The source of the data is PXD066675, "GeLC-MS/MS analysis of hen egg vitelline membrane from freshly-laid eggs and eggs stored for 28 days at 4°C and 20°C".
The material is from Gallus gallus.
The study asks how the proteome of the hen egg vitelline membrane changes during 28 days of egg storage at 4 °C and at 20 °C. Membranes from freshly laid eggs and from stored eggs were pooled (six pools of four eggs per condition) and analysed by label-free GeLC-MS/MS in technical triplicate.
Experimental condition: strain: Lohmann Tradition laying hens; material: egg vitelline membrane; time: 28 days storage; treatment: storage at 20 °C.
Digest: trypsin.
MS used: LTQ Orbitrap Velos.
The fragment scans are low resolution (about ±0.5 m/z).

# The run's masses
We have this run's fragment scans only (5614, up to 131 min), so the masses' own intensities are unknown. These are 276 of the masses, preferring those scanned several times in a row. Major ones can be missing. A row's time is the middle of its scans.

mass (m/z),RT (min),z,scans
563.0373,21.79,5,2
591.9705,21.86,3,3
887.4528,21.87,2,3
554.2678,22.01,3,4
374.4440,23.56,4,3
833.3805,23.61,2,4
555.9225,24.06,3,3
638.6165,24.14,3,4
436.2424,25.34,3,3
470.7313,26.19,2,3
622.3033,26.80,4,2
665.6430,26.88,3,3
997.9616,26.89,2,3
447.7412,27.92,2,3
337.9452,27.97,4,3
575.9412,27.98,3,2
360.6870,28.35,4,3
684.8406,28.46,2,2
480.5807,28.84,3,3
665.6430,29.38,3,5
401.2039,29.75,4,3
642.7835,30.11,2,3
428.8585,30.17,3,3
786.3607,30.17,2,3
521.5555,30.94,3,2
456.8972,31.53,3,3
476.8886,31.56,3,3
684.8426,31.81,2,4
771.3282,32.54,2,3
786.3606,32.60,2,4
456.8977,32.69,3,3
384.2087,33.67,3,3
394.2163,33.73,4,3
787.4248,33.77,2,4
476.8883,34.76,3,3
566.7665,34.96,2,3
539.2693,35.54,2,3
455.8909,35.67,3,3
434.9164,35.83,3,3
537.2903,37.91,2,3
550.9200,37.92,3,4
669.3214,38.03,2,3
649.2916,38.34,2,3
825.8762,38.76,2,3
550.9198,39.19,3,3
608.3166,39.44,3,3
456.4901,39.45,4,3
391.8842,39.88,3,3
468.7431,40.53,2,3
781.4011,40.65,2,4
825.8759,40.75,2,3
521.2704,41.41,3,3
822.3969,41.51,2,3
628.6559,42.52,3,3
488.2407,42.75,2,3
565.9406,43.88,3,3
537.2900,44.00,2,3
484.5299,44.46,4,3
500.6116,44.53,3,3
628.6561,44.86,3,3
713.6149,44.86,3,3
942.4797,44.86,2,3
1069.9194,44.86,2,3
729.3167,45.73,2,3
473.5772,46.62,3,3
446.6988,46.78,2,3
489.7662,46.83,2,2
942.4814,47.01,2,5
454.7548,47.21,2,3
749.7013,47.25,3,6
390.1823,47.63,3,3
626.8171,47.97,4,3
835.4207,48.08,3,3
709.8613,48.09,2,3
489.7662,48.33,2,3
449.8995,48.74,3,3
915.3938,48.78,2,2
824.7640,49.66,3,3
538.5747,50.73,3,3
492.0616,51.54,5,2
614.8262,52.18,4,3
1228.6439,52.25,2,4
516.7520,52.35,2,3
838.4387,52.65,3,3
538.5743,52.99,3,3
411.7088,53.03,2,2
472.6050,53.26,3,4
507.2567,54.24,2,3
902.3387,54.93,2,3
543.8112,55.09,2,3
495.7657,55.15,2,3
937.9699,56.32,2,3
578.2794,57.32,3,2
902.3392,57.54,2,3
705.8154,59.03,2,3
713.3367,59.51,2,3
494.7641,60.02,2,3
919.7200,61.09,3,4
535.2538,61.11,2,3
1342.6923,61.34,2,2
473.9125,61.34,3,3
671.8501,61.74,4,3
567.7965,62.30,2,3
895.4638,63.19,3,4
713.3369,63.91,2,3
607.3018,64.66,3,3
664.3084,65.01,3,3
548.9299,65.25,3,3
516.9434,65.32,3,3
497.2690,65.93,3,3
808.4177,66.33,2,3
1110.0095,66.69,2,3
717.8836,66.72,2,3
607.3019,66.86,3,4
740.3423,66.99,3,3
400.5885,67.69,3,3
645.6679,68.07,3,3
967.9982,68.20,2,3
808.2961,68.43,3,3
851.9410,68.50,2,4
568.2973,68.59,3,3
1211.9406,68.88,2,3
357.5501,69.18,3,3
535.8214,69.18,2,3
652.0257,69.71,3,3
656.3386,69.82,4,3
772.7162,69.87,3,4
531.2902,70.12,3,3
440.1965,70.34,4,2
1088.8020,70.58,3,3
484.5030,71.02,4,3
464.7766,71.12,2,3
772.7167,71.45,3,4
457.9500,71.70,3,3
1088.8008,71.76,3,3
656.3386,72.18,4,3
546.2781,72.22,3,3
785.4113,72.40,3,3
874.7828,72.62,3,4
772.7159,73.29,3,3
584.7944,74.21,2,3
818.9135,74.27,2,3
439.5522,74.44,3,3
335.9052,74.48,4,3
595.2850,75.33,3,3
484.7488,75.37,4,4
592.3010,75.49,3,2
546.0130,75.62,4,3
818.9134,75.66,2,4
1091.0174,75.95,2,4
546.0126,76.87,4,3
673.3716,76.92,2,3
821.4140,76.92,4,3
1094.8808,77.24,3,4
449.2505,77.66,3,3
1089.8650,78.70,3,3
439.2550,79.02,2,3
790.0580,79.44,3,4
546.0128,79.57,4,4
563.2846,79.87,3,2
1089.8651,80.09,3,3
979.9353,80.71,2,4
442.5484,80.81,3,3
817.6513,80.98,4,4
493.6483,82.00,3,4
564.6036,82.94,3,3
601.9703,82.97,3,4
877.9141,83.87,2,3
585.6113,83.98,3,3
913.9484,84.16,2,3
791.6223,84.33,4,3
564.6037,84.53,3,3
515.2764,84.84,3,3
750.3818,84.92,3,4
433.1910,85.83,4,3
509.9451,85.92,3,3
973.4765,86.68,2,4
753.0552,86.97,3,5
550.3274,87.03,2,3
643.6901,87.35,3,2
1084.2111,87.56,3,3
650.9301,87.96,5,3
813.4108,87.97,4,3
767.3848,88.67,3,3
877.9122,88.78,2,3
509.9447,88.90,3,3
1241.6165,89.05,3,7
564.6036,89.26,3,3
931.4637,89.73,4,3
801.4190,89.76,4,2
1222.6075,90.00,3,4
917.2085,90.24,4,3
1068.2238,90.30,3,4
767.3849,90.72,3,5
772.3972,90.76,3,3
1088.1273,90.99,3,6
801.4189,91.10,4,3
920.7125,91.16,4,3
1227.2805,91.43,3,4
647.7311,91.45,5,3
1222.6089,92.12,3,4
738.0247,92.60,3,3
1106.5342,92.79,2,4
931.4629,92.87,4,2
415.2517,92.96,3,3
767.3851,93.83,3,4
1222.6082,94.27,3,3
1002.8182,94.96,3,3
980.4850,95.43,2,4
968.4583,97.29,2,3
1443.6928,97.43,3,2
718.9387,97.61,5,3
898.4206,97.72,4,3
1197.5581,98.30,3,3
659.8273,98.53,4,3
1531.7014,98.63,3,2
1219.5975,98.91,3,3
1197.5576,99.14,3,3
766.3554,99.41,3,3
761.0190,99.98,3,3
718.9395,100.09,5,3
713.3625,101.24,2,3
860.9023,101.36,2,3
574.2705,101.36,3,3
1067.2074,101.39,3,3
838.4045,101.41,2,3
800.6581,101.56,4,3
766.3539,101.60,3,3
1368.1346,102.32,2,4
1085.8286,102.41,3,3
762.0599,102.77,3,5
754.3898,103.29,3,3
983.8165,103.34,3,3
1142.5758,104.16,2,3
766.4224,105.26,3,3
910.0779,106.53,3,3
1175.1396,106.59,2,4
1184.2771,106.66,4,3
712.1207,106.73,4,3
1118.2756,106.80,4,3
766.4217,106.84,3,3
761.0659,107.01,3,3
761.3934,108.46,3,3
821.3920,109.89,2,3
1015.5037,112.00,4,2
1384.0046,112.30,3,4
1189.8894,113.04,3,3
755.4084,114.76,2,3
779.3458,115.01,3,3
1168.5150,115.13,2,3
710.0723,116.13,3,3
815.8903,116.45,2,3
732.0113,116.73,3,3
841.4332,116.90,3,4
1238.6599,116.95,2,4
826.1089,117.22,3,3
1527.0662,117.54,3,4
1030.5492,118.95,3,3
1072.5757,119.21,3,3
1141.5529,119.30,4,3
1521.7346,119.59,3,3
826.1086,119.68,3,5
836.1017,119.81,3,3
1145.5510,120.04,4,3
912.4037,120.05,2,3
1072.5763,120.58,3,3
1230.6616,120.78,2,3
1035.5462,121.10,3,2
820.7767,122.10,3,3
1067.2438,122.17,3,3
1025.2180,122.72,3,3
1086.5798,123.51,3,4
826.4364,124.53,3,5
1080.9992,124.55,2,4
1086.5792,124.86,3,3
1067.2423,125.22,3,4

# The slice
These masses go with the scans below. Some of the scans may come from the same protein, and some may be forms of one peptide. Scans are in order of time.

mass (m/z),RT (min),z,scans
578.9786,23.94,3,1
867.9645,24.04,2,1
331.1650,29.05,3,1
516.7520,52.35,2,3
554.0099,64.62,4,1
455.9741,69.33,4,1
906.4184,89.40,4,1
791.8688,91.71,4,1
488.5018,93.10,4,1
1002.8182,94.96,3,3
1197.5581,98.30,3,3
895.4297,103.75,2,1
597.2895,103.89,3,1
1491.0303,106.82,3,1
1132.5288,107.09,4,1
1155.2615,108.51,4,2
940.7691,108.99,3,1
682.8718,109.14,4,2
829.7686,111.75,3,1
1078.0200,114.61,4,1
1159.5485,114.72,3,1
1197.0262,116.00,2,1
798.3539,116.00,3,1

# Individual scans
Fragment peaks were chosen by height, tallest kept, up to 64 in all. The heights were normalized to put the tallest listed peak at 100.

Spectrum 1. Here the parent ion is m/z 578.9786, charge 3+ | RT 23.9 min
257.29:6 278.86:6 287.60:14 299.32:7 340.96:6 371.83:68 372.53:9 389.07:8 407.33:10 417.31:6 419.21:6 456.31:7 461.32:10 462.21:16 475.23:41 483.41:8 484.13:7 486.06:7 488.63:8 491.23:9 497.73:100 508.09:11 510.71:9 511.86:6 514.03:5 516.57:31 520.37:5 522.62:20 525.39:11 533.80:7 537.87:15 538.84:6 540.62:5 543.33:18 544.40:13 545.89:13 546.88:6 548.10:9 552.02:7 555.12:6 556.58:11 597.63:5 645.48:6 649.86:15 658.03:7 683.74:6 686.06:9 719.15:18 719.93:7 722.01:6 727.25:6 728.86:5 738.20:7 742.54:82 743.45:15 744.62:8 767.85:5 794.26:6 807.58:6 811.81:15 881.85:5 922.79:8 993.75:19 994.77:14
Matched peaks: 287.60 -> y6++, 645.48 -> y7 +A, 742.54 -> y8 +P, 371.83 -> y8++, 407.33 -> y9++ +A, 719.15 -> y15++, 522.62 -> y16+++ +Q, 811.81 -> y17++ +G, 462.21 -> b9++, 497.73 -> b10++ +A, 545.89 -> b11++ +P, 743.45 -> y8 isotope
What it could be:
  LGQAARPEVAPAPSTGGR (very high, 99%)

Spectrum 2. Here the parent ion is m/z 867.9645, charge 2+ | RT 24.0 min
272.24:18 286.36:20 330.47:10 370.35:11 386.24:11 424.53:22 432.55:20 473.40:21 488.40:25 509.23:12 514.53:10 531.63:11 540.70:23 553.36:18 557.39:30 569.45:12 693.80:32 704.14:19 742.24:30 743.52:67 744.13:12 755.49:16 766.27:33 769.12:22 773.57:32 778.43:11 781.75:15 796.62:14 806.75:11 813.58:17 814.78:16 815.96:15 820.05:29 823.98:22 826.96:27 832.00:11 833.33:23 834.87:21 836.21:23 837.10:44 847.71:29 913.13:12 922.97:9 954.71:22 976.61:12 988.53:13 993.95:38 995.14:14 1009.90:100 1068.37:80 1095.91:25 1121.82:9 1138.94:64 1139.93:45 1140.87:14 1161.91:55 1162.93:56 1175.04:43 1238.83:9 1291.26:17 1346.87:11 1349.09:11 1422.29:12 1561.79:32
Matched peaks: 813.58 -> y9, 1138.94 -> y12 +PEV, 370.35 -> b4, 993.95 -> b10, 1161.91 -> b12 +PA, 796.62 -> y9-NH3, 1121.82 -> y12-NH3, 424.53 -> b5-NH3, 806.75 -> b8-NH3, 995.14 -> b10 isotope, 1139.93 -> y12 isotope
What it could be:
  LGQAARPEVAPAPSTGGR (high, 90%)

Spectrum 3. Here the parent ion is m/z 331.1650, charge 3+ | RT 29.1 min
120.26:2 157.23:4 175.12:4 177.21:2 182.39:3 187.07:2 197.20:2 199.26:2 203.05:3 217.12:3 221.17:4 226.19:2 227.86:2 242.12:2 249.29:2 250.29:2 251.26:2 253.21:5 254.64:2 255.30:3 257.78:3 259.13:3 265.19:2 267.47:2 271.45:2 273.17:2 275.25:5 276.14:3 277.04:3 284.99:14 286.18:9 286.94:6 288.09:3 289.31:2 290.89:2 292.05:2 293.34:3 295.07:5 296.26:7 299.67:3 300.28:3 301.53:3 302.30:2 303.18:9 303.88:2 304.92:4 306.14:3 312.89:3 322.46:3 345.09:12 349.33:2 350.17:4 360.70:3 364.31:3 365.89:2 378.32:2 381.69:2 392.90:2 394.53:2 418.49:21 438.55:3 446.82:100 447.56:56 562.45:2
Matched peaks: no assignments
What it could be: no peptide assigned

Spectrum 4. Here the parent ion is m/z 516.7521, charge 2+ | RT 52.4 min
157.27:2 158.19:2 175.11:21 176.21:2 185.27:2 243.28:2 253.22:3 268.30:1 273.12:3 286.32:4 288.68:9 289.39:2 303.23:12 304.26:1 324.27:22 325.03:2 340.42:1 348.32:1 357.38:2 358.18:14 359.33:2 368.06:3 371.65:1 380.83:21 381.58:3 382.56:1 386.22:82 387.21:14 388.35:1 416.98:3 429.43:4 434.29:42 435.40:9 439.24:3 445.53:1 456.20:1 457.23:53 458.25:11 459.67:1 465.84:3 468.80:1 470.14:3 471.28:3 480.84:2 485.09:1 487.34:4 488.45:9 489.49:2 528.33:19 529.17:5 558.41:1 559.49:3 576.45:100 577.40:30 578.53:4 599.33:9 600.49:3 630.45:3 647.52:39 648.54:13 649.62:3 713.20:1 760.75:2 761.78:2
Matched peaks: 175.11 -> y1 +R, 303.23 -> y2 +K, 434.29 -> y3 +M, 253.22 -> y4++ +A, 576.45 -> y5 +A, 288.68 -> y5++, 647.52 -> y6 +A, 324.27 -> y6++, 380.83 -> y7++ +L, 273.12 -> b2 +C(+39.99)E, 386.22 -> b3 +L, 457.23 -> b4 +A, 528.33 -> b5 +A, 599.33 -> b6 +A, 286.32 -> y2-NH3, 487.34 -> y4-H2O, 630.45 -> y6-NH3, 439.24 -> b4-H2O, 358.18 -> a3, 387.21 -> b3 isotope, 435.40 -> y3 isotope, 458.25 -> b4 isotope, 529.17 -> b5 isotope, 577.40 -> y5 isotope, 600.49 -> b6 isotope, 648.54 -> y6 isotope
What it could be:
  C(+39.99)ELAAAMKR (high, 90%)

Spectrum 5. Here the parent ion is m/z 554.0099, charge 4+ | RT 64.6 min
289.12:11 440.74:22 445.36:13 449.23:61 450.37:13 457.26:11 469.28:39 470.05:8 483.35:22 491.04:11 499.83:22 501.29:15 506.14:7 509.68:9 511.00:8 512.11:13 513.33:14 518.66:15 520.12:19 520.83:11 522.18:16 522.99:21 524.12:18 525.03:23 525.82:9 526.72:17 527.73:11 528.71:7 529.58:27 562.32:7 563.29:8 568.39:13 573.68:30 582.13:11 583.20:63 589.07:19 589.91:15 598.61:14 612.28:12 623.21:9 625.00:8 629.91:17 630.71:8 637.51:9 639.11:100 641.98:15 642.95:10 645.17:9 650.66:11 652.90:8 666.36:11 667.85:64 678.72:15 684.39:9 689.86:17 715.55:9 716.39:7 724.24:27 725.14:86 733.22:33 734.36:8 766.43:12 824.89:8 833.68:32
Matched peaks: 289.12 -> y3 +AAK, 449.23 -> y4 +C(+57.02), 766.43 -> y6 +W(+31.99)V, 469.28 -> y8++ +GN, 457.26 -> b8++, 639.11 -> b11++ +YSL, 724.24 -> b13++ +GN, 833.68 -> b14++ +W(+31.99), 450.37 -> y4 isotope
What it could be:
  HGLDNYRGYSLGNW(+31.99)VC(+57.02)AAK (high, 85%)

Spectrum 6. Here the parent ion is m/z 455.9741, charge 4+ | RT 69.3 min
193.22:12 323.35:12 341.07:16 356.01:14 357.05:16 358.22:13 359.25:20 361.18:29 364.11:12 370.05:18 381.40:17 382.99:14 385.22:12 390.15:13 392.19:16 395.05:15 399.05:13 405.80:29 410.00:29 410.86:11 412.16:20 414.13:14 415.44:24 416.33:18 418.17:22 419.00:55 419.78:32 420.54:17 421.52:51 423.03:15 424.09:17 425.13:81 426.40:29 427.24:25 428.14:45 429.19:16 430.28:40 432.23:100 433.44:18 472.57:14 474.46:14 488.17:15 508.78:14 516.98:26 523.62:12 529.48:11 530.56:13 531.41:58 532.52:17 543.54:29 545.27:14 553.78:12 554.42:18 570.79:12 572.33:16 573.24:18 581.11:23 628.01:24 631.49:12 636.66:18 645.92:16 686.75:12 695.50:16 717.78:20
Matched peaks: 361.18 -> y2 +WR, 432.23 -> y3 +A, 531.41 -> y4 +V, 553.78 -> y9++, 428.14 -> b4, 645.92 -> b12++, 695.50 -> b13++ +V, 429.19 -> b4 isotope, 532.52 -> y4 isotope
What it could be:
  KIVSDGN(+0.98)GM(+15.99)NAWVAWR (high, 90%)
  KIVSDGNGM(+15.99)N(+0.98)AWVAWR (very low, 5%)

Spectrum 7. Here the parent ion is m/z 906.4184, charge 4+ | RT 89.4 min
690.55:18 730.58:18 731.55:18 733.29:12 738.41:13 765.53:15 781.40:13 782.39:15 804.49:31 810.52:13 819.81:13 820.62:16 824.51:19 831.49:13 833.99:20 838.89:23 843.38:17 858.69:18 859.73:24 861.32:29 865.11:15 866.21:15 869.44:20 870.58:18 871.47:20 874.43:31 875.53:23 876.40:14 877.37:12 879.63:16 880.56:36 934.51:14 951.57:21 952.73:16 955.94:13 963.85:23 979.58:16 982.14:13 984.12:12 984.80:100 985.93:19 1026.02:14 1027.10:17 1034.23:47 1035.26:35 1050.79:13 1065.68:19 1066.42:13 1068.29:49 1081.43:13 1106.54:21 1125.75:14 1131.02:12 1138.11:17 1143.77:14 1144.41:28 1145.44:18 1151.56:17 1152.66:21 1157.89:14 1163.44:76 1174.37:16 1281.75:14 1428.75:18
Matched peaks: 690.55 -> y6, 804.49 -> y7 +N, 951.57 -> y8 +F, 1065.68 -> y9 +N, 1152.66 -> y10 +S, 1281.75 -> y11 +E, 1428.75 -> y12 +F, 979.58 -> y17++, 1174.37 -> y20++ +GNW(+31.99), 1034.23 -> b18++, 934.51 -> y8-NH3, 952.73 -> y8 isotope
What it could be:
  HGLDNYRGYSLGNW(+31.99)VC(+57.02)AAKFESNFNTQATNR (very low, 35%)

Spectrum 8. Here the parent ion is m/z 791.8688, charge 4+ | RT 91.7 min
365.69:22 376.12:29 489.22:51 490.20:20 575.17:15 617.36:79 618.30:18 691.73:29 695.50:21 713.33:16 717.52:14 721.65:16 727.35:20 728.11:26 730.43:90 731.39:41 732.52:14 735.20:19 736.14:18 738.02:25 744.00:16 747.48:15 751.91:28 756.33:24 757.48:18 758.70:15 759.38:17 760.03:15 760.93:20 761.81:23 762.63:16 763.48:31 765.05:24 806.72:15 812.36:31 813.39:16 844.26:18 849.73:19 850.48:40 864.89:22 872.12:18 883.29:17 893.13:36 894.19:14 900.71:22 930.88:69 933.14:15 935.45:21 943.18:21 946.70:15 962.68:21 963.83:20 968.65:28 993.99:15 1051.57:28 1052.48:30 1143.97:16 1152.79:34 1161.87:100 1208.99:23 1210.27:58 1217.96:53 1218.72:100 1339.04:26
Matched peaks: 376.12 -> y3 +NSR, 489.22 -> y4 +I, 617.36 -> y5 +Q, 730.43 -> y6 +L, 365.69 -> y6++, 900.71 -> y8 +GI, 763.48 -> b13++, 993.99 -> b18++, 1051.57 -> b19++ +D, 1161.87 -> b21++ +YG, 1217.96 -> b22++ +I, 1339.04 -> b24++ +LQ, 713.33 -> y6-NH3, 490.20 -> y4 isotope, 618.30 -> y5 isotope, 731.39 -> y6 isotope
What it could be:
  FESNFNTQATNRN(+0.98)TDGSTDYGILQINSR (very low, 25%)
  FESNFNTQATN(+0.98)RNTDGSTDYGILQINSR (very low, 20%)
  FESNFN(+0.98)TQATNRNTDGSTDYGILQINSR (very low, 15%)
  FESN(+0.98)FNTQATNRNTDGSTDYGILQINSR (very low, 15%)

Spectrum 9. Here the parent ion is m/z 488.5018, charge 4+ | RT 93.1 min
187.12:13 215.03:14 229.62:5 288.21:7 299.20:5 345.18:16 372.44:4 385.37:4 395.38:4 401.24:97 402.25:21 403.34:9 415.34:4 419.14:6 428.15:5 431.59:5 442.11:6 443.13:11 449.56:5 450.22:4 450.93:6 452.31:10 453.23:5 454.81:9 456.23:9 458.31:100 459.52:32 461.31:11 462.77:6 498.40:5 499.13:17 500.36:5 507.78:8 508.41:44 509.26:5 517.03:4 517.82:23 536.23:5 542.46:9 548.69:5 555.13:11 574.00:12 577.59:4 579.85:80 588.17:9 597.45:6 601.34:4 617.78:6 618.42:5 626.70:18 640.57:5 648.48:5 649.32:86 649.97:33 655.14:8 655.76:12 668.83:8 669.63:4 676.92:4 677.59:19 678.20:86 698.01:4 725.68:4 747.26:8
Matched peaks: no assignments
What it could be: no reliable match

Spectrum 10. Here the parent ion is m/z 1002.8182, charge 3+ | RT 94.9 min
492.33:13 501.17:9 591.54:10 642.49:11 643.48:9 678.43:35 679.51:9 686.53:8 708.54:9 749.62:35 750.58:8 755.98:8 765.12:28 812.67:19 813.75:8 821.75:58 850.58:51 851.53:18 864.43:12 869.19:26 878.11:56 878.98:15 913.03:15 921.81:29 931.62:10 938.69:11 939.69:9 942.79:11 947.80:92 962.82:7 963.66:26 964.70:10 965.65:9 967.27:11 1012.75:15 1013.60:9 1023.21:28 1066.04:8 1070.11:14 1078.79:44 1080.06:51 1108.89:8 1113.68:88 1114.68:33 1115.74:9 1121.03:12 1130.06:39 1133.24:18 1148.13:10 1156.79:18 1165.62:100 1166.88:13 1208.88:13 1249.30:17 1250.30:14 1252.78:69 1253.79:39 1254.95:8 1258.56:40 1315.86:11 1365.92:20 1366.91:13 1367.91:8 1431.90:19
Matched peaks: 492.33 -> y4, 591.54 -> y5 +V, 678.43 -> y6 +S, 749.62 -> y7 +A, 850.58 -> y8 +T, 963.66 -> y9 +I, 1078.79 -> y10 +D, 1165.62 -> y11 +S, 1252.78 -> y12 +S, 1365.92 -> y13 +L, 947.80 -> y18++, 501.17 -> b9++, 1113.68 -> b10 +I, 765.12 -> b14++, 821.75 -> b15++ +L, 878.11 -> b16++ +L, 921.81 -> b17++ +S, 1208.88 -> b23++, 1258.56 -> b24++ +V, 708.54 -> b7-H2O, 755.98 -> b14-H2O++, 812.67 -> b15-H2O++, 869.19 -> b16-H2O++, 1249.30 -> b24-H2O++, 679.51 -> y6 isotope, 750.58 -> y7 isotope, 851.53 -> y8 isotope, 964.70 -> y9 isotope, 1114.68 -> b10 isotope, 1253.79 -> y12 isotope, 1366.91 -> y13 isotope
What it could be:
  TPGSRNLC(+57.02)NIPC(+57.02)SALLSSDITASVNC(+57.02)AK (very high, 99%)

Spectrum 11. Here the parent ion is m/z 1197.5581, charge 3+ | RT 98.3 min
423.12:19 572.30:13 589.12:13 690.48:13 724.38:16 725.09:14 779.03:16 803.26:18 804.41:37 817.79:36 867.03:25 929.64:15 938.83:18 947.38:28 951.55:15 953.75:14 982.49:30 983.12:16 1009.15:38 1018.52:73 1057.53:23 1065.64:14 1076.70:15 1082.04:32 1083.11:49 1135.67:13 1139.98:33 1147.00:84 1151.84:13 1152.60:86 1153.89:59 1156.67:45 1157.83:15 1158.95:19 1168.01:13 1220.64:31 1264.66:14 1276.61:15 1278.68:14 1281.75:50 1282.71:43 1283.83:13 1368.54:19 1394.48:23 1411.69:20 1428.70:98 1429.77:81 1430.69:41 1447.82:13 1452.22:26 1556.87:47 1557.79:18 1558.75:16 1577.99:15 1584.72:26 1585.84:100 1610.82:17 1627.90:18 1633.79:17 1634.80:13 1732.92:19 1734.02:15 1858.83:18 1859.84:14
Matched peaks: 690.48 -> y6, 804.41 -> y7 +N, 951.55 -> y8 +F, 1065.64 -> y9 +N, 1152.60 -> y10 +S, 1281.75 -> y11 +E, 1428.70 -> y12 +F, 1556.87 -> y13 +K, 779.03 -> y13++, 1627.90 -> y14 +A, 1858.83 -> y16 +C(+57.02)A, 1368.54 -> y24++, 1584.72 -> y27++ +NYR, 423.12 -> b4, 1276.61 -> b11, 1447.82 -> b13 +GN, 724.38 -> b13++, 1633.79 -> b14 +W, 817.79 -> b14++, 1732.92 -> b15 +V, 867.03 -> b15++, 947.38 -> b16++ +C(+57.02), 982.49 -> b17++ +A, 1082.04 -> b19++ +AK, 1394.48 -> b24++, 1139.98 -> b30+++, 572.30 -> y5-NH3, 1264.66 -> y11-NH3, 1411.69 -> y12-NH3, 1610.82 -> y14-NH3, 1009.15 -> b18-H2O++, 1282.71 -> y11 isotope, 1429.77 -> y12 isotope, 1557.79 -> y13 isotope, 1634.80 -> b14 isotope, 1734.02 -> b15 isotope, 1859.84 -> y16 isotope
What it could be:
  HGLDNYRGYSLGNWVC(+57.02)AAKFESNFNTQATNR (very high, 99%)

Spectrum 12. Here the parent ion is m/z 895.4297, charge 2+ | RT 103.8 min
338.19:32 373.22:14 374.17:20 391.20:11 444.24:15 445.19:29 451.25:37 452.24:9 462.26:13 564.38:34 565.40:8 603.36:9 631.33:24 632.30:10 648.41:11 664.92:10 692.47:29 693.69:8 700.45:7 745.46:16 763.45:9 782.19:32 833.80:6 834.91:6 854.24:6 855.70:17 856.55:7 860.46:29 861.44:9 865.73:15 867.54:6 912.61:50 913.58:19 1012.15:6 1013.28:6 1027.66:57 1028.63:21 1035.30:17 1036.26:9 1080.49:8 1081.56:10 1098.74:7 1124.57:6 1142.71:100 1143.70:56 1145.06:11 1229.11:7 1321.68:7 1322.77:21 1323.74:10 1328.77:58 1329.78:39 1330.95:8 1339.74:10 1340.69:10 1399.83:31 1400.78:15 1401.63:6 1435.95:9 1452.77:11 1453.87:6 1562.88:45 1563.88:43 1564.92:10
Matched peaks: 338.19 -> y2 +YR, 451.25 -> y3 +I, 564.38 -> y4 +I, 692.47 -> y5 +Q, 855.70 -> y6 +Y, 912.61 -> y7 +G, 1027.66 -> y8 +D, 1142.71 -> y9 +D, 1328.77 -> y10 +W, 664.92 -> y10++, 1399.83 -> y11 +A, 700.45 -> y11++, 1562.88 -> y12 +Y, 782.19 -> y12++, 391.20 -> b3 +QVY, 462.26 -> b4 +A, 648.41 -> b5 +W, 763.45 -> b6 +D, 1098.74 -> b9 +DGY, 1339.74 -> b11 +QI, 1452.77 -> b12 +I, 1124.57 -> y9-H2O, 373.22 -> b3-H2O, 374.17 -> b3-NH3, 444.24 -> b4-H2O, 631.33 -> b5-NH3, 745.46 -> b6-H2O, 860.46 -> b7-H2O, 1080.49 -> b9-H2O, 1081.56 -> b9-NH3, 1321.68 -> b11-H2O, 1322.77 -> b11-NH3, 452.24 -> y3 isotope, 565.40 -> y4 isotope, 632.30 -> b5-NH3 isotope, 856.55 -> y6 isotope, 913.58 -> y7 isotope, 1028.63 -> y8 isotope, 1143.70 -> y9 isotope, 1323.74 -> b11-NH3 isotope, 1329.78 -> y10 isotope, 1340.69 -> b11 isotope, 1400.78 -> y11 isotope, 1453.87 -> b12 isotope, 1563.88 -> y12 isotope
What it could be:
  QVYAWDDGYQIIYR (very high, 99%)

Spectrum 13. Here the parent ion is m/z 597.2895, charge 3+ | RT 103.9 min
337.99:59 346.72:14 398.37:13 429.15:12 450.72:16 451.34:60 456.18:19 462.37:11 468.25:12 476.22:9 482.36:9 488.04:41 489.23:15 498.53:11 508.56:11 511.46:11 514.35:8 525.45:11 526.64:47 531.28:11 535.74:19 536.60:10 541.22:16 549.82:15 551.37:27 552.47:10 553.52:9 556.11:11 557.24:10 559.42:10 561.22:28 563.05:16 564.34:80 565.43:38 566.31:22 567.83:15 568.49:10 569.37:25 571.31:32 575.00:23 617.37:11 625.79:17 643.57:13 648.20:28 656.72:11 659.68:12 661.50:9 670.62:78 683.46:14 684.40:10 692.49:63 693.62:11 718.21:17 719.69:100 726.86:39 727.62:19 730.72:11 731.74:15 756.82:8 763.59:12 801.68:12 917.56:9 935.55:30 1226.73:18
The same neutral mass as scan 12, in a different charge state and at about the same time. The peaks in common include that scan's b4, b5, b6, y2, y3, y4 and y5.
Matched peaks: 337.99 -> y2 +YR, 451.34 -> y3 +I, 564.34 -> y4 +I, 692.49 -> y5 +Q, 514.35 -> y8++ +DGY, 462.37 -> b4, 648.20 -> b5 +W, 763.59 -> b6 +D, 935.55 -> b8 +DG, 468.25 -> b8++, 549.82 -> b9++ +Y, 1226.73 -> b10 +Q, 670.62 -> b11++ +I, 726.86 -> b12++ +I, 661.50 -> b11-H2O++, 565.43 -> y4 isotope, 693.62 -> y5 isotope
What it could be:
  QVYAWDDGYQIIYR (very high, 99%)

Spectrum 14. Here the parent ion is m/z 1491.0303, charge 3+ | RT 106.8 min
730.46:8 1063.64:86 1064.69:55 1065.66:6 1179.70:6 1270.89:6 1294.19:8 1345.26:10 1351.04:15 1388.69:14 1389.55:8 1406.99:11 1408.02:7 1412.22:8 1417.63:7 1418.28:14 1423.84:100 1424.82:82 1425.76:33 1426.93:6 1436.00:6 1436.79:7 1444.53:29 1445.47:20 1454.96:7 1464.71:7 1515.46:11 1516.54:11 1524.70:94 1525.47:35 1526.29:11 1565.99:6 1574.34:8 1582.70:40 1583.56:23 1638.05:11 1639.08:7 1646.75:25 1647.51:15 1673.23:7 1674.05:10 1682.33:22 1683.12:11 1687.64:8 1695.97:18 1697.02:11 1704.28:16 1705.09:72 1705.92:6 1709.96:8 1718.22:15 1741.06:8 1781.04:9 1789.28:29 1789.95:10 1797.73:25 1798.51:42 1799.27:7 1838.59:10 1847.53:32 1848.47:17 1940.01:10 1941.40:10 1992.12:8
Matched peaks: 730.46 -> y6, 1063.64 -> y9 +YGI, 1423.84 -> y13, 1270.89 -> y23++, 1444.53 -> y26++ +SNF, 1582.70 -> y28++ +FE, 1646.75 -> y29++ +K, 1682.33 -> y30++ +A, 1718.22 -> y31++ +A, 1797.73 -> y32++ +C(+57.02), 1847.53 -> y33++ +V, 1294.19 -> y34+++ +W, 1179.70 -> b11, 1454.96 -> b13 +KF, 1524.70 -> b27++, 1705.09 -> b31++, 1992.12 -> b36++, 1838.59 -> y33-H2O++, 1436.79 -> b13-H2O, 1695.97 -> b31-H2O++, 1351.04 -> y36+++ or b24-NH3++, 1064.69 -> y9 isotope, 1424.82 -> y13 isotope
What it could be:
  GYSLGNWVC(+57.02)AAKFESNFNTQATNRN(+0.98)TDGSTDYGILQINSR (very low, 25%)
  GYSLGNWVC(+57.02)AAKFESNFNTQATN(+0.98)RNTDGSTDYGILQINSR (very low, 20%)
  GYSLGNWVC(+57.02)AAKFESNFN(+0.98)TQATNRNTDGSTDYGILQINSR (very low, 10%)
  GYSLGNWVC(+57.02)AAKFESNFNTQ(+0.98)ATNRNTDGSTDYGILQINSR (very low, 10%)

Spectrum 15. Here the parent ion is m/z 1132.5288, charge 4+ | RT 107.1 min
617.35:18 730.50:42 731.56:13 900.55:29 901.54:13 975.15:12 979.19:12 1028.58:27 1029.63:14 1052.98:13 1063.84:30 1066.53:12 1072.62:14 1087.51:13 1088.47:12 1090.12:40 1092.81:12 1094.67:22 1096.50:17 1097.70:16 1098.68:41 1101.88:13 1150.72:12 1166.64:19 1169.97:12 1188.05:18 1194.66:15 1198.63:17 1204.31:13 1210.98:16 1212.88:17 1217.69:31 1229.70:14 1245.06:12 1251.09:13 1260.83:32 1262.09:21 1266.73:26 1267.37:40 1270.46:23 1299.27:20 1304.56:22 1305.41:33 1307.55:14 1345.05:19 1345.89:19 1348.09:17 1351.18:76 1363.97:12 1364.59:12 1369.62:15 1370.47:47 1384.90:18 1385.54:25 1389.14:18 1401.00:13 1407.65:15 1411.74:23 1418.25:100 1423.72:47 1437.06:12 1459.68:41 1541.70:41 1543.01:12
Matched peaks: no assignments
What it could be: unassigned

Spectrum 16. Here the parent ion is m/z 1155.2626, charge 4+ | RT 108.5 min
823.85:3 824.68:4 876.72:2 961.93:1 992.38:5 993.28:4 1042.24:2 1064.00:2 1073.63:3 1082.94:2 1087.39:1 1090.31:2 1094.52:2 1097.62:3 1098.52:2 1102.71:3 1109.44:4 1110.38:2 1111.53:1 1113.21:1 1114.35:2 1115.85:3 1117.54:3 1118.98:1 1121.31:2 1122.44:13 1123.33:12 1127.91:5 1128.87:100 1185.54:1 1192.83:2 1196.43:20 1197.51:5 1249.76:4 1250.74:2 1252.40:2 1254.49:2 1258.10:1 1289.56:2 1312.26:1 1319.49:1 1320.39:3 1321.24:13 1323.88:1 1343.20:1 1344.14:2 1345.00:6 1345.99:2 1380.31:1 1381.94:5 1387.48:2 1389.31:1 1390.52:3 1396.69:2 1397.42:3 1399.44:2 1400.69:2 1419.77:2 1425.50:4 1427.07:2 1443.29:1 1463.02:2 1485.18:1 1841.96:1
Matched peaks: no assignments
What it could be: unidentified

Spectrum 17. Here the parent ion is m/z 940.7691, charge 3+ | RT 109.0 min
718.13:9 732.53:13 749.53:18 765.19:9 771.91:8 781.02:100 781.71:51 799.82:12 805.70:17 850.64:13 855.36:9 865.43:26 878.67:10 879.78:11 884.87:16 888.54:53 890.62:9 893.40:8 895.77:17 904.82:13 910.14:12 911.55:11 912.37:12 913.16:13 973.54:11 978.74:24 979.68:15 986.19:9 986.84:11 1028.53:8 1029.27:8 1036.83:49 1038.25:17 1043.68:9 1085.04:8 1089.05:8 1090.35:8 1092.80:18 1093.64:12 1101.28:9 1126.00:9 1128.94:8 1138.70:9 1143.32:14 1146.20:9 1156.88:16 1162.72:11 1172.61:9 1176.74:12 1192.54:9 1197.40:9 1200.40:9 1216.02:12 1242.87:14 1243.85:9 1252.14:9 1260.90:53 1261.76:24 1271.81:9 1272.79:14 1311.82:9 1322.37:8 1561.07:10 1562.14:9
Matched peaks: 879.78 -> y7, 1561.07 -> y13, 781.02 -> y13++, 986.19 -> y17++, 1036.83 -> y18++ +T, 1101.28 -> y19++ +E, 749.53 -> b6, 850.64 -> b7 +T, 1092.80 -> b9 +QN, 1260.90 -> b11 +PA, 1029.27 -> b18++, 1143.32 -> b20++ +EV, 771.91 -> y13-H2O++, 1242.87 -> b11-H2O, 978.74 -> y8 or b8, 1093.64 -> b9 isotope, 1243.85 -> b11-H2O isotope, 1261.76 -> b11 isotope, 1562.14 -> y13 isotope
What it could be:
  EVDYLETQNPAPPC(+57.02)VEVDEVLM(+15.99)EK (high, 90%)

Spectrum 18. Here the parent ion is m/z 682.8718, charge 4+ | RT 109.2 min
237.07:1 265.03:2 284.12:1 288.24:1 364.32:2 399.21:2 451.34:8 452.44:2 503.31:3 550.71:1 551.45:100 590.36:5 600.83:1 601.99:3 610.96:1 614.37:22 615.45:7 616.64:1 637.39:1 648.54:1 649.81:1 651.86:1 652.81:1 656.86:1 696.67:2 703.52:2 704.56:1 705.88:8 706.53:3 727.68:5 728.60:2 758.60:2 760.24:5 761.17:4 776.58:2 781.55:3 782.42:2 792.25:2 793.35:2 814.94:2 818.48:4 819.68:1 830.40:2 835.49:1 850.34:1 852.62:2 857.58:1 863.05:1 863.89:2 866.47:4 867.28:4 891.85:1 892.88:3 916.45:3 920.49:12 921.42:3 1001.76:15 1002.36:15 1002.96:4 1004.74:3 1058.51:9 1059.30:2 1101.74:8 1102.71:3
Matched peaks: 451.34 -> y3 +YIR, 614.37 -> y4 +Y, 866.47 -> y15++, 615.45 -> b5, 781.55 -> b14++, 920.49 -> b17++ +YGG, 1001.76 -> b18++ +Y, 1058.51 -> b19++ +L, 616.64 -> b5 isotope
What it could be:
  IKLPYPWVGTGHLVYGGYLYYIR (very high, 99%)

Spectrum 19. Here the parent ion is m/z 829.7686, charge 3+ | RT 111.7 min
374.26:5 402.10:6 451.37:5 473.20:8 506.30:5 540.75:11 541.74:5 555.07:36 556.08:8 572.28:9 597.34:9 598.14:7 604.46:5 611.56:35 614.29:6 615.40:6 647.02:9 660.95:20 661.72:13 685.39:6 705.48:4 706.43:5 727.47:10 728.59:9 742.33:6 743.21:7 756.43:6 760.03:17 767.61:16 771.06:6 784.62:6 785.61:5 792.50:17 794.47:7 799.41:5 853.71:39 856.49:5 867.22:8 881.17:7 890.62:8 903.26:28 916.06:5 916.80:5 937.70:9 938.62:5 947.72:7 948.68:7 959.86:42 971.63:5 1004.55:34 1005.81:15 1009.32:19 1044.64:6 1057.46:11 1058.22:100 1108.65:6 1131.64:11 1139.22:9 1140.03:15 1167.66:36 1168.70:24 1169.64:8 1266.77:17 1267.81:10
Relative to scan 18, the neutral mass is about 241.17 Da lighter. The peaks in common include scan 18's y3 and y4. Moved by the same mass, divided by the ion's charge: scan 18's b5 to 374.26 (b3 here), b14++ to 660.95 (b12++ here), b17++ to 799.41 (b15++ here), b18++ to 881.17 (b16++ here), b19++ to 937.70 (b17++ here).
Matched peaks: 451.37 -> y3 +YIR, 614.29 -> y4 +Y, 727.47 -> y5 +L, 890.62 -> y6 +Y, 947.72 -> y7 +G, 1004.55 -> y8 +G, 1167.66 -> y9 +Y, 1266.77 -> y10 +V, 916.06 -> y16++, 1009.32 -> y17++ +W, 1057.46 -> y18++ +P, 1139.22 -> y19++ +Y, 760.03 -> y19+++, 792.50 -> y20+++ +P, 374.26 -> b3 +LPY, 756.43 -> b6 +PWV, 971.63 -> b9 +GTG, 1108.65 -> b10 +H, 555.07 -> b10++, 611.56 -> b11++ +L, 660.95 -> b12++ +V, 771.06 -> b14++ +YG, 799.41 -> b15++ +G, 881.17 -> b16++ +Y, 937.70 -> b17++ +L, 597.34 -> y4-NH3, 1168.70 -> y9 isotope, 1267.81 -> y10 isotope
What it could be:
  LPYPWVGTGHLVYGGYLYYIR (very high, 99%)

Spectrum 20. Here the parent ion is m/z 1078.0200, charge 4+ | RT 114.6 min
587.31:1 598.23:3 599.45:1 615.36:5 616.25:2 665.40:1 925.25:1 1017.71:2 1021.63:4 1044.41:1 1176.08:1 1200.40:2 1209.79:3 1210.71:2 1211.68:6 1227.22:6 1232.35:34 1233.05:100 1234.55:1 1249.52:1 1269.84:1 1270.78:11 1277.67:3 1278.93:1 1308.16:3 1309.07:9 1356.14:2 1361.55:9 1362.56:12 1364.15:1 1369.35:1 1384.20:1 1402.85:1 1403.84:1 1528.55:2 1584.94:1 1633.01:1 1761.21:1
Matched peaks: 1277.67 -> y11, 1232.35 -> y34+++, 1308.16 -> y36+++ +NI, 1361.55 -> y37+++ +C(+57.02), 615.36 -> b5, 598.23 -> b5-NH3, 616.25 -> b5 isotope
What it could be:
  NLC(+57.02)NIPC(+57.02)SALLSSDITASVNC(+57.02)AKKIVSDGNGM(+15.99)NAWVAWR (low, 60%)

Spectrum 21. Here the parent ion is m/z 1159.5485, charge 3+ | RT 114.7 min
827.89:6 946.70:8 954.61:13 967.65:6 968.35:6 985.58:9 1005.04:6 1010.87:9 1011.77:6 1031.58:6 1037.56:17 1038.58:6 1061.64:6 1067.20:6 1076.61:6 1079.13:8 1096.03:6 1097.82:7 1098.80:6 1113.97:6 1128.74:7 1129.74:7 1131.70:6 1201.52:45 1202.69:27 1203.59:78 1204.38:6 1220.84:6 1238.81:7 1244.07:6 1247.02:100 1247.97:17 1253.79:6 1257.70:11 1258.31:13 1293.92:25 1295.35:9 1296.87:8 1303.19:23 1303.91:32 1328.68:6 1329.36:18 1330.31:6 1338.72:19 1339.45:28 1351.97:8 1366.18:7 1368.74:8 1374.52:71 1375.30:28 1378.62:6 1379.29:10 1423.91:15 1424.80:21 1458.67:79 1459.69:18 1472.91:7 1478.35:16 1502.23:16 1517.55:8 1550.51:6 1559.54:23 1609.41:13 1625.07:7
Matched peaks: no assignments
What it could be: unassigned

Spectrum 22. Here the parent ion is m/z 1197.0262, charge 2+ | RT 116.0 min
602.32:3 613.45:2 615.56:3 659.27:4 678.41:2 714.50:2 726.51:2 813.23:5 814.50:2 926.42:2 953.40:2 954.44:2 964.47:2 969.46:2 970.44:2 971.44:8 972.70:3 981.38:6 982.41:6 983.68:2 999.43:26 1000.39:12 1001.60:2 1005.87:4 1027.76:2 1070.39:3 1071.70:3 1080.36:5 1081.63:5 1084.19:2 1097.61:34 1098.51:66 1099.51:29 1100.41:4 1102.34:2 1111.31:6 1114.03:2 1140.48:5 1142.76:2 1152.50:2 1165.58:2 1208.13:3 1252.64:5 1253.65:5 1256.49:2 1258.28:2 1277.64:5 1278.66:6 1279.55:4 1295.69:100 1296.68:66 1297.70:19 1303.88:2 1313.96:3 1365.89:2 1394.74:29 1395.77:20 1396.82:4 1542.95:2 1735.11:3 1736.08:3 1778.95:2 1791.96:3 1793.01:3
Matched peaks: 613.45 -> y5, 726.51 -> y6 +L, 1097.61 -> y10, 1295.69 -> y12 +PT, 1394.74 -> y13 +V, 1791.96 -> y17, 1111.31 -> y21++, 602.32 -> b6, 659.27 -> b7 +G, 813.23 -> b9 +PG, 999.43 -> b10 +W, 1098.51 -> b11 +V, 926.42 -> y8-NH3, 1277.64 -> y12-H2O, 981.38 -> b10-H2O, 971.44 -> a10, 1099.51 -> b11 isotope, 1395.77 -> y13 isotope, 1793.01 -> y17 isotope
What it could be:
  GDPDGC(+57.02)GPGWVPTPGGC(+57.02)LGFFSR (high, 90%)

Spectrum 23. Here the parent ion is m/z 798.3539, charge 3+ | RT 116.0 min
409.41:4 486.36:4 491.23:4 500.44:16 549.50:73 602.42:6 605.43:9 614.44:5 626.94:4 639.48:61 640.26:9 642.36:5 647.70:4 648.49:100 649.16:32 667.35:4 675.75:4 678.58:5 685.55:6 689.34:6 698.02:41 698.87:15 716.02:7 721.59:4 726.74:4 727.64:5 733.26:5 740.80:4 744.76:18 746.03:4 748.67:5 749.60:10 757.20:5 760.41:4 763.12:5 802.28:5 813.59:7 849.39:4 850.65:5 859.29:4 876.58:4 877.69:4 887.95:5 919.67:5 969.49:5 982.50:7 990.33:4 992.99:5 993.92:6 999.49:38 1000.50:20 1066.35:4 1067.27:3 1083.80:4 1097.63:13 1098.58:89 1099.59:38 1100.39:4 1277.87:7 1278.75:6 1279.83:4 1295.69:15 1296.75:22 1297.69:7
Same neutral mass as scan 22, at another charge and at about the same time. The peaks in common include that scan's b6, b10, b11, y10 and y12.
Matched peaks: 409.41 -> y3 +FSR, 1097.63 -> y10, 1295.69 -> y12 +PT, 648.49 -> y12++, 698.02 -> y13++ +V, 602.42 -> b6, 999.49 -> b10, 500.44 -> b10++, 1098.58 -> b11 +V, 1296.75 -> b13 +PT, 649.16 -> b13++, 992.99 -> b20++, 549.50 -> y10++ or b11++, 1099.59 -> b11 isotope, 1297.69 -> b13 isotope
What it could be:
  GDPDGC(+57.02)GPGWVPTPGGC(+57.02)LGFFSR (high, 90%)

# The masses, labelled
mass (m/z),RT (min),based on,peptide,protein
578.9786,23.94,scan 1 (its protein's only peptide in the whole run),LGQAARPEVAPAPSTGGR,Ovocleidin-116 (F1NSM7) (rests on one peptide)
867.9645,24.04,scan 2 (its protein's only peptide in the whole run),LGQAARPEVAPAPSTGGR,Ovocleidin-116 (F1NSM7) (rests on one peptide)
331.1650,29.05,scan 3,unknown,-
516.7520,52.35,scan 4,C(+39.99)ELAAAMKR,LYZ
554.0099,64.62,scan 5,HGLDNYRGYSLGNW(+31.99)VC(+57.02)AAK,LYZ
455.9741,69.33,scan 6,KIVSDGN(+0.98)GM(+15.99)NAWVAWR (site uncertain),LYZ
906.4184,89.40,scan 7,HGLDNYRGYSLGNW(+31.99)VC(+57.02)AAKFESNFNTQATNR (only a guess),"LYZ, if the peptide is right"
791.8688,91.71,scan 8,FESNFNTQATNRN(+0.98)TDGSTDYGILQINSR (only a guess),"LYZ, if the peptide is right"
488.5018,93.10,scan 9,unknown,-
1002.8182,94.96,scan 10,TPGSRNLC(+57.02)NIPC(+57.02)SALLSSDITASVNC(+57.02)AK,LYZ
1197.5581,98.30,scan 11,HGLDNYRGYSLGNWVC(+57.02)AAKFESNFNTQATNR,LYZ
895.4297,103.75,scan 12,QVYAWDDGYQIIYR,OLFML3
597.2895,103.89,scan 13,QVYAWDDGYQIIYR,OLFML3
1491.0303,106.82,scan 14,GYSLGNWVC(+57.02)AAKFESNFNTQATNRN(+0.98)TDGSTDYGILQINSR (only a guess),"LYZ, if the peptide is right"
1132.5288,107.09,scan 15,unknown,-
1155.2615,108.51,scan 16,unknown,-
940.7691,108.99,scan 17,EVDYLETQNPAPPC(+57.02)VEVDEVLM(+15.99)EK,OLFML3
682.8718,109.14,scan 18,IKLPYPWVGTGHLVYGGYLYYIR,OLFML3
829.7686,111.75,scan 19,LPYPWVGTGHLVYGGYLYYIR,OLFML3
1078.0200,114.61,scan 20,NLC(+57.02)NIPC(+57.02)SALLSSDITASVNC(+57.02)AKKIVSDGNGM(+15.99)NAWVAWR (uncertain),"LYZ, if the peptide is right"
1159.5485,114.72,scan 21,unknown,-
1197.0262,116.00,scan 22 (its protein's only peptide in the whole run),GDPDGC(+57.02)GPGWVPTPGGC(+57.02)LGFFSR,OC17 (rests on one peptide)
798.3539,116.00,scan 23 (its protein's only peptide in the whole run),GDPDGC(+57.02)GPGWVPTPGGC(+57.02)LGFFSR,OC17 (rests on one peptide)

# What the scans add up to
- Scans 4, 5, 6, 10 and 11: 5 peptides of Lysozyme C (LYZ, P00698). These scans cover residues 24-63 and 87-130 of its 147 residues. Scans 7, 8, 14 and 20 may belong here too.
- Scans 12, 13, 17, 18 and 19: 4 peptides of Olfactomedin-like protein 3 (OLFML3, Q25C36). These scans cover residues 91-114, 199-221 and 370-383 of its 392 residues.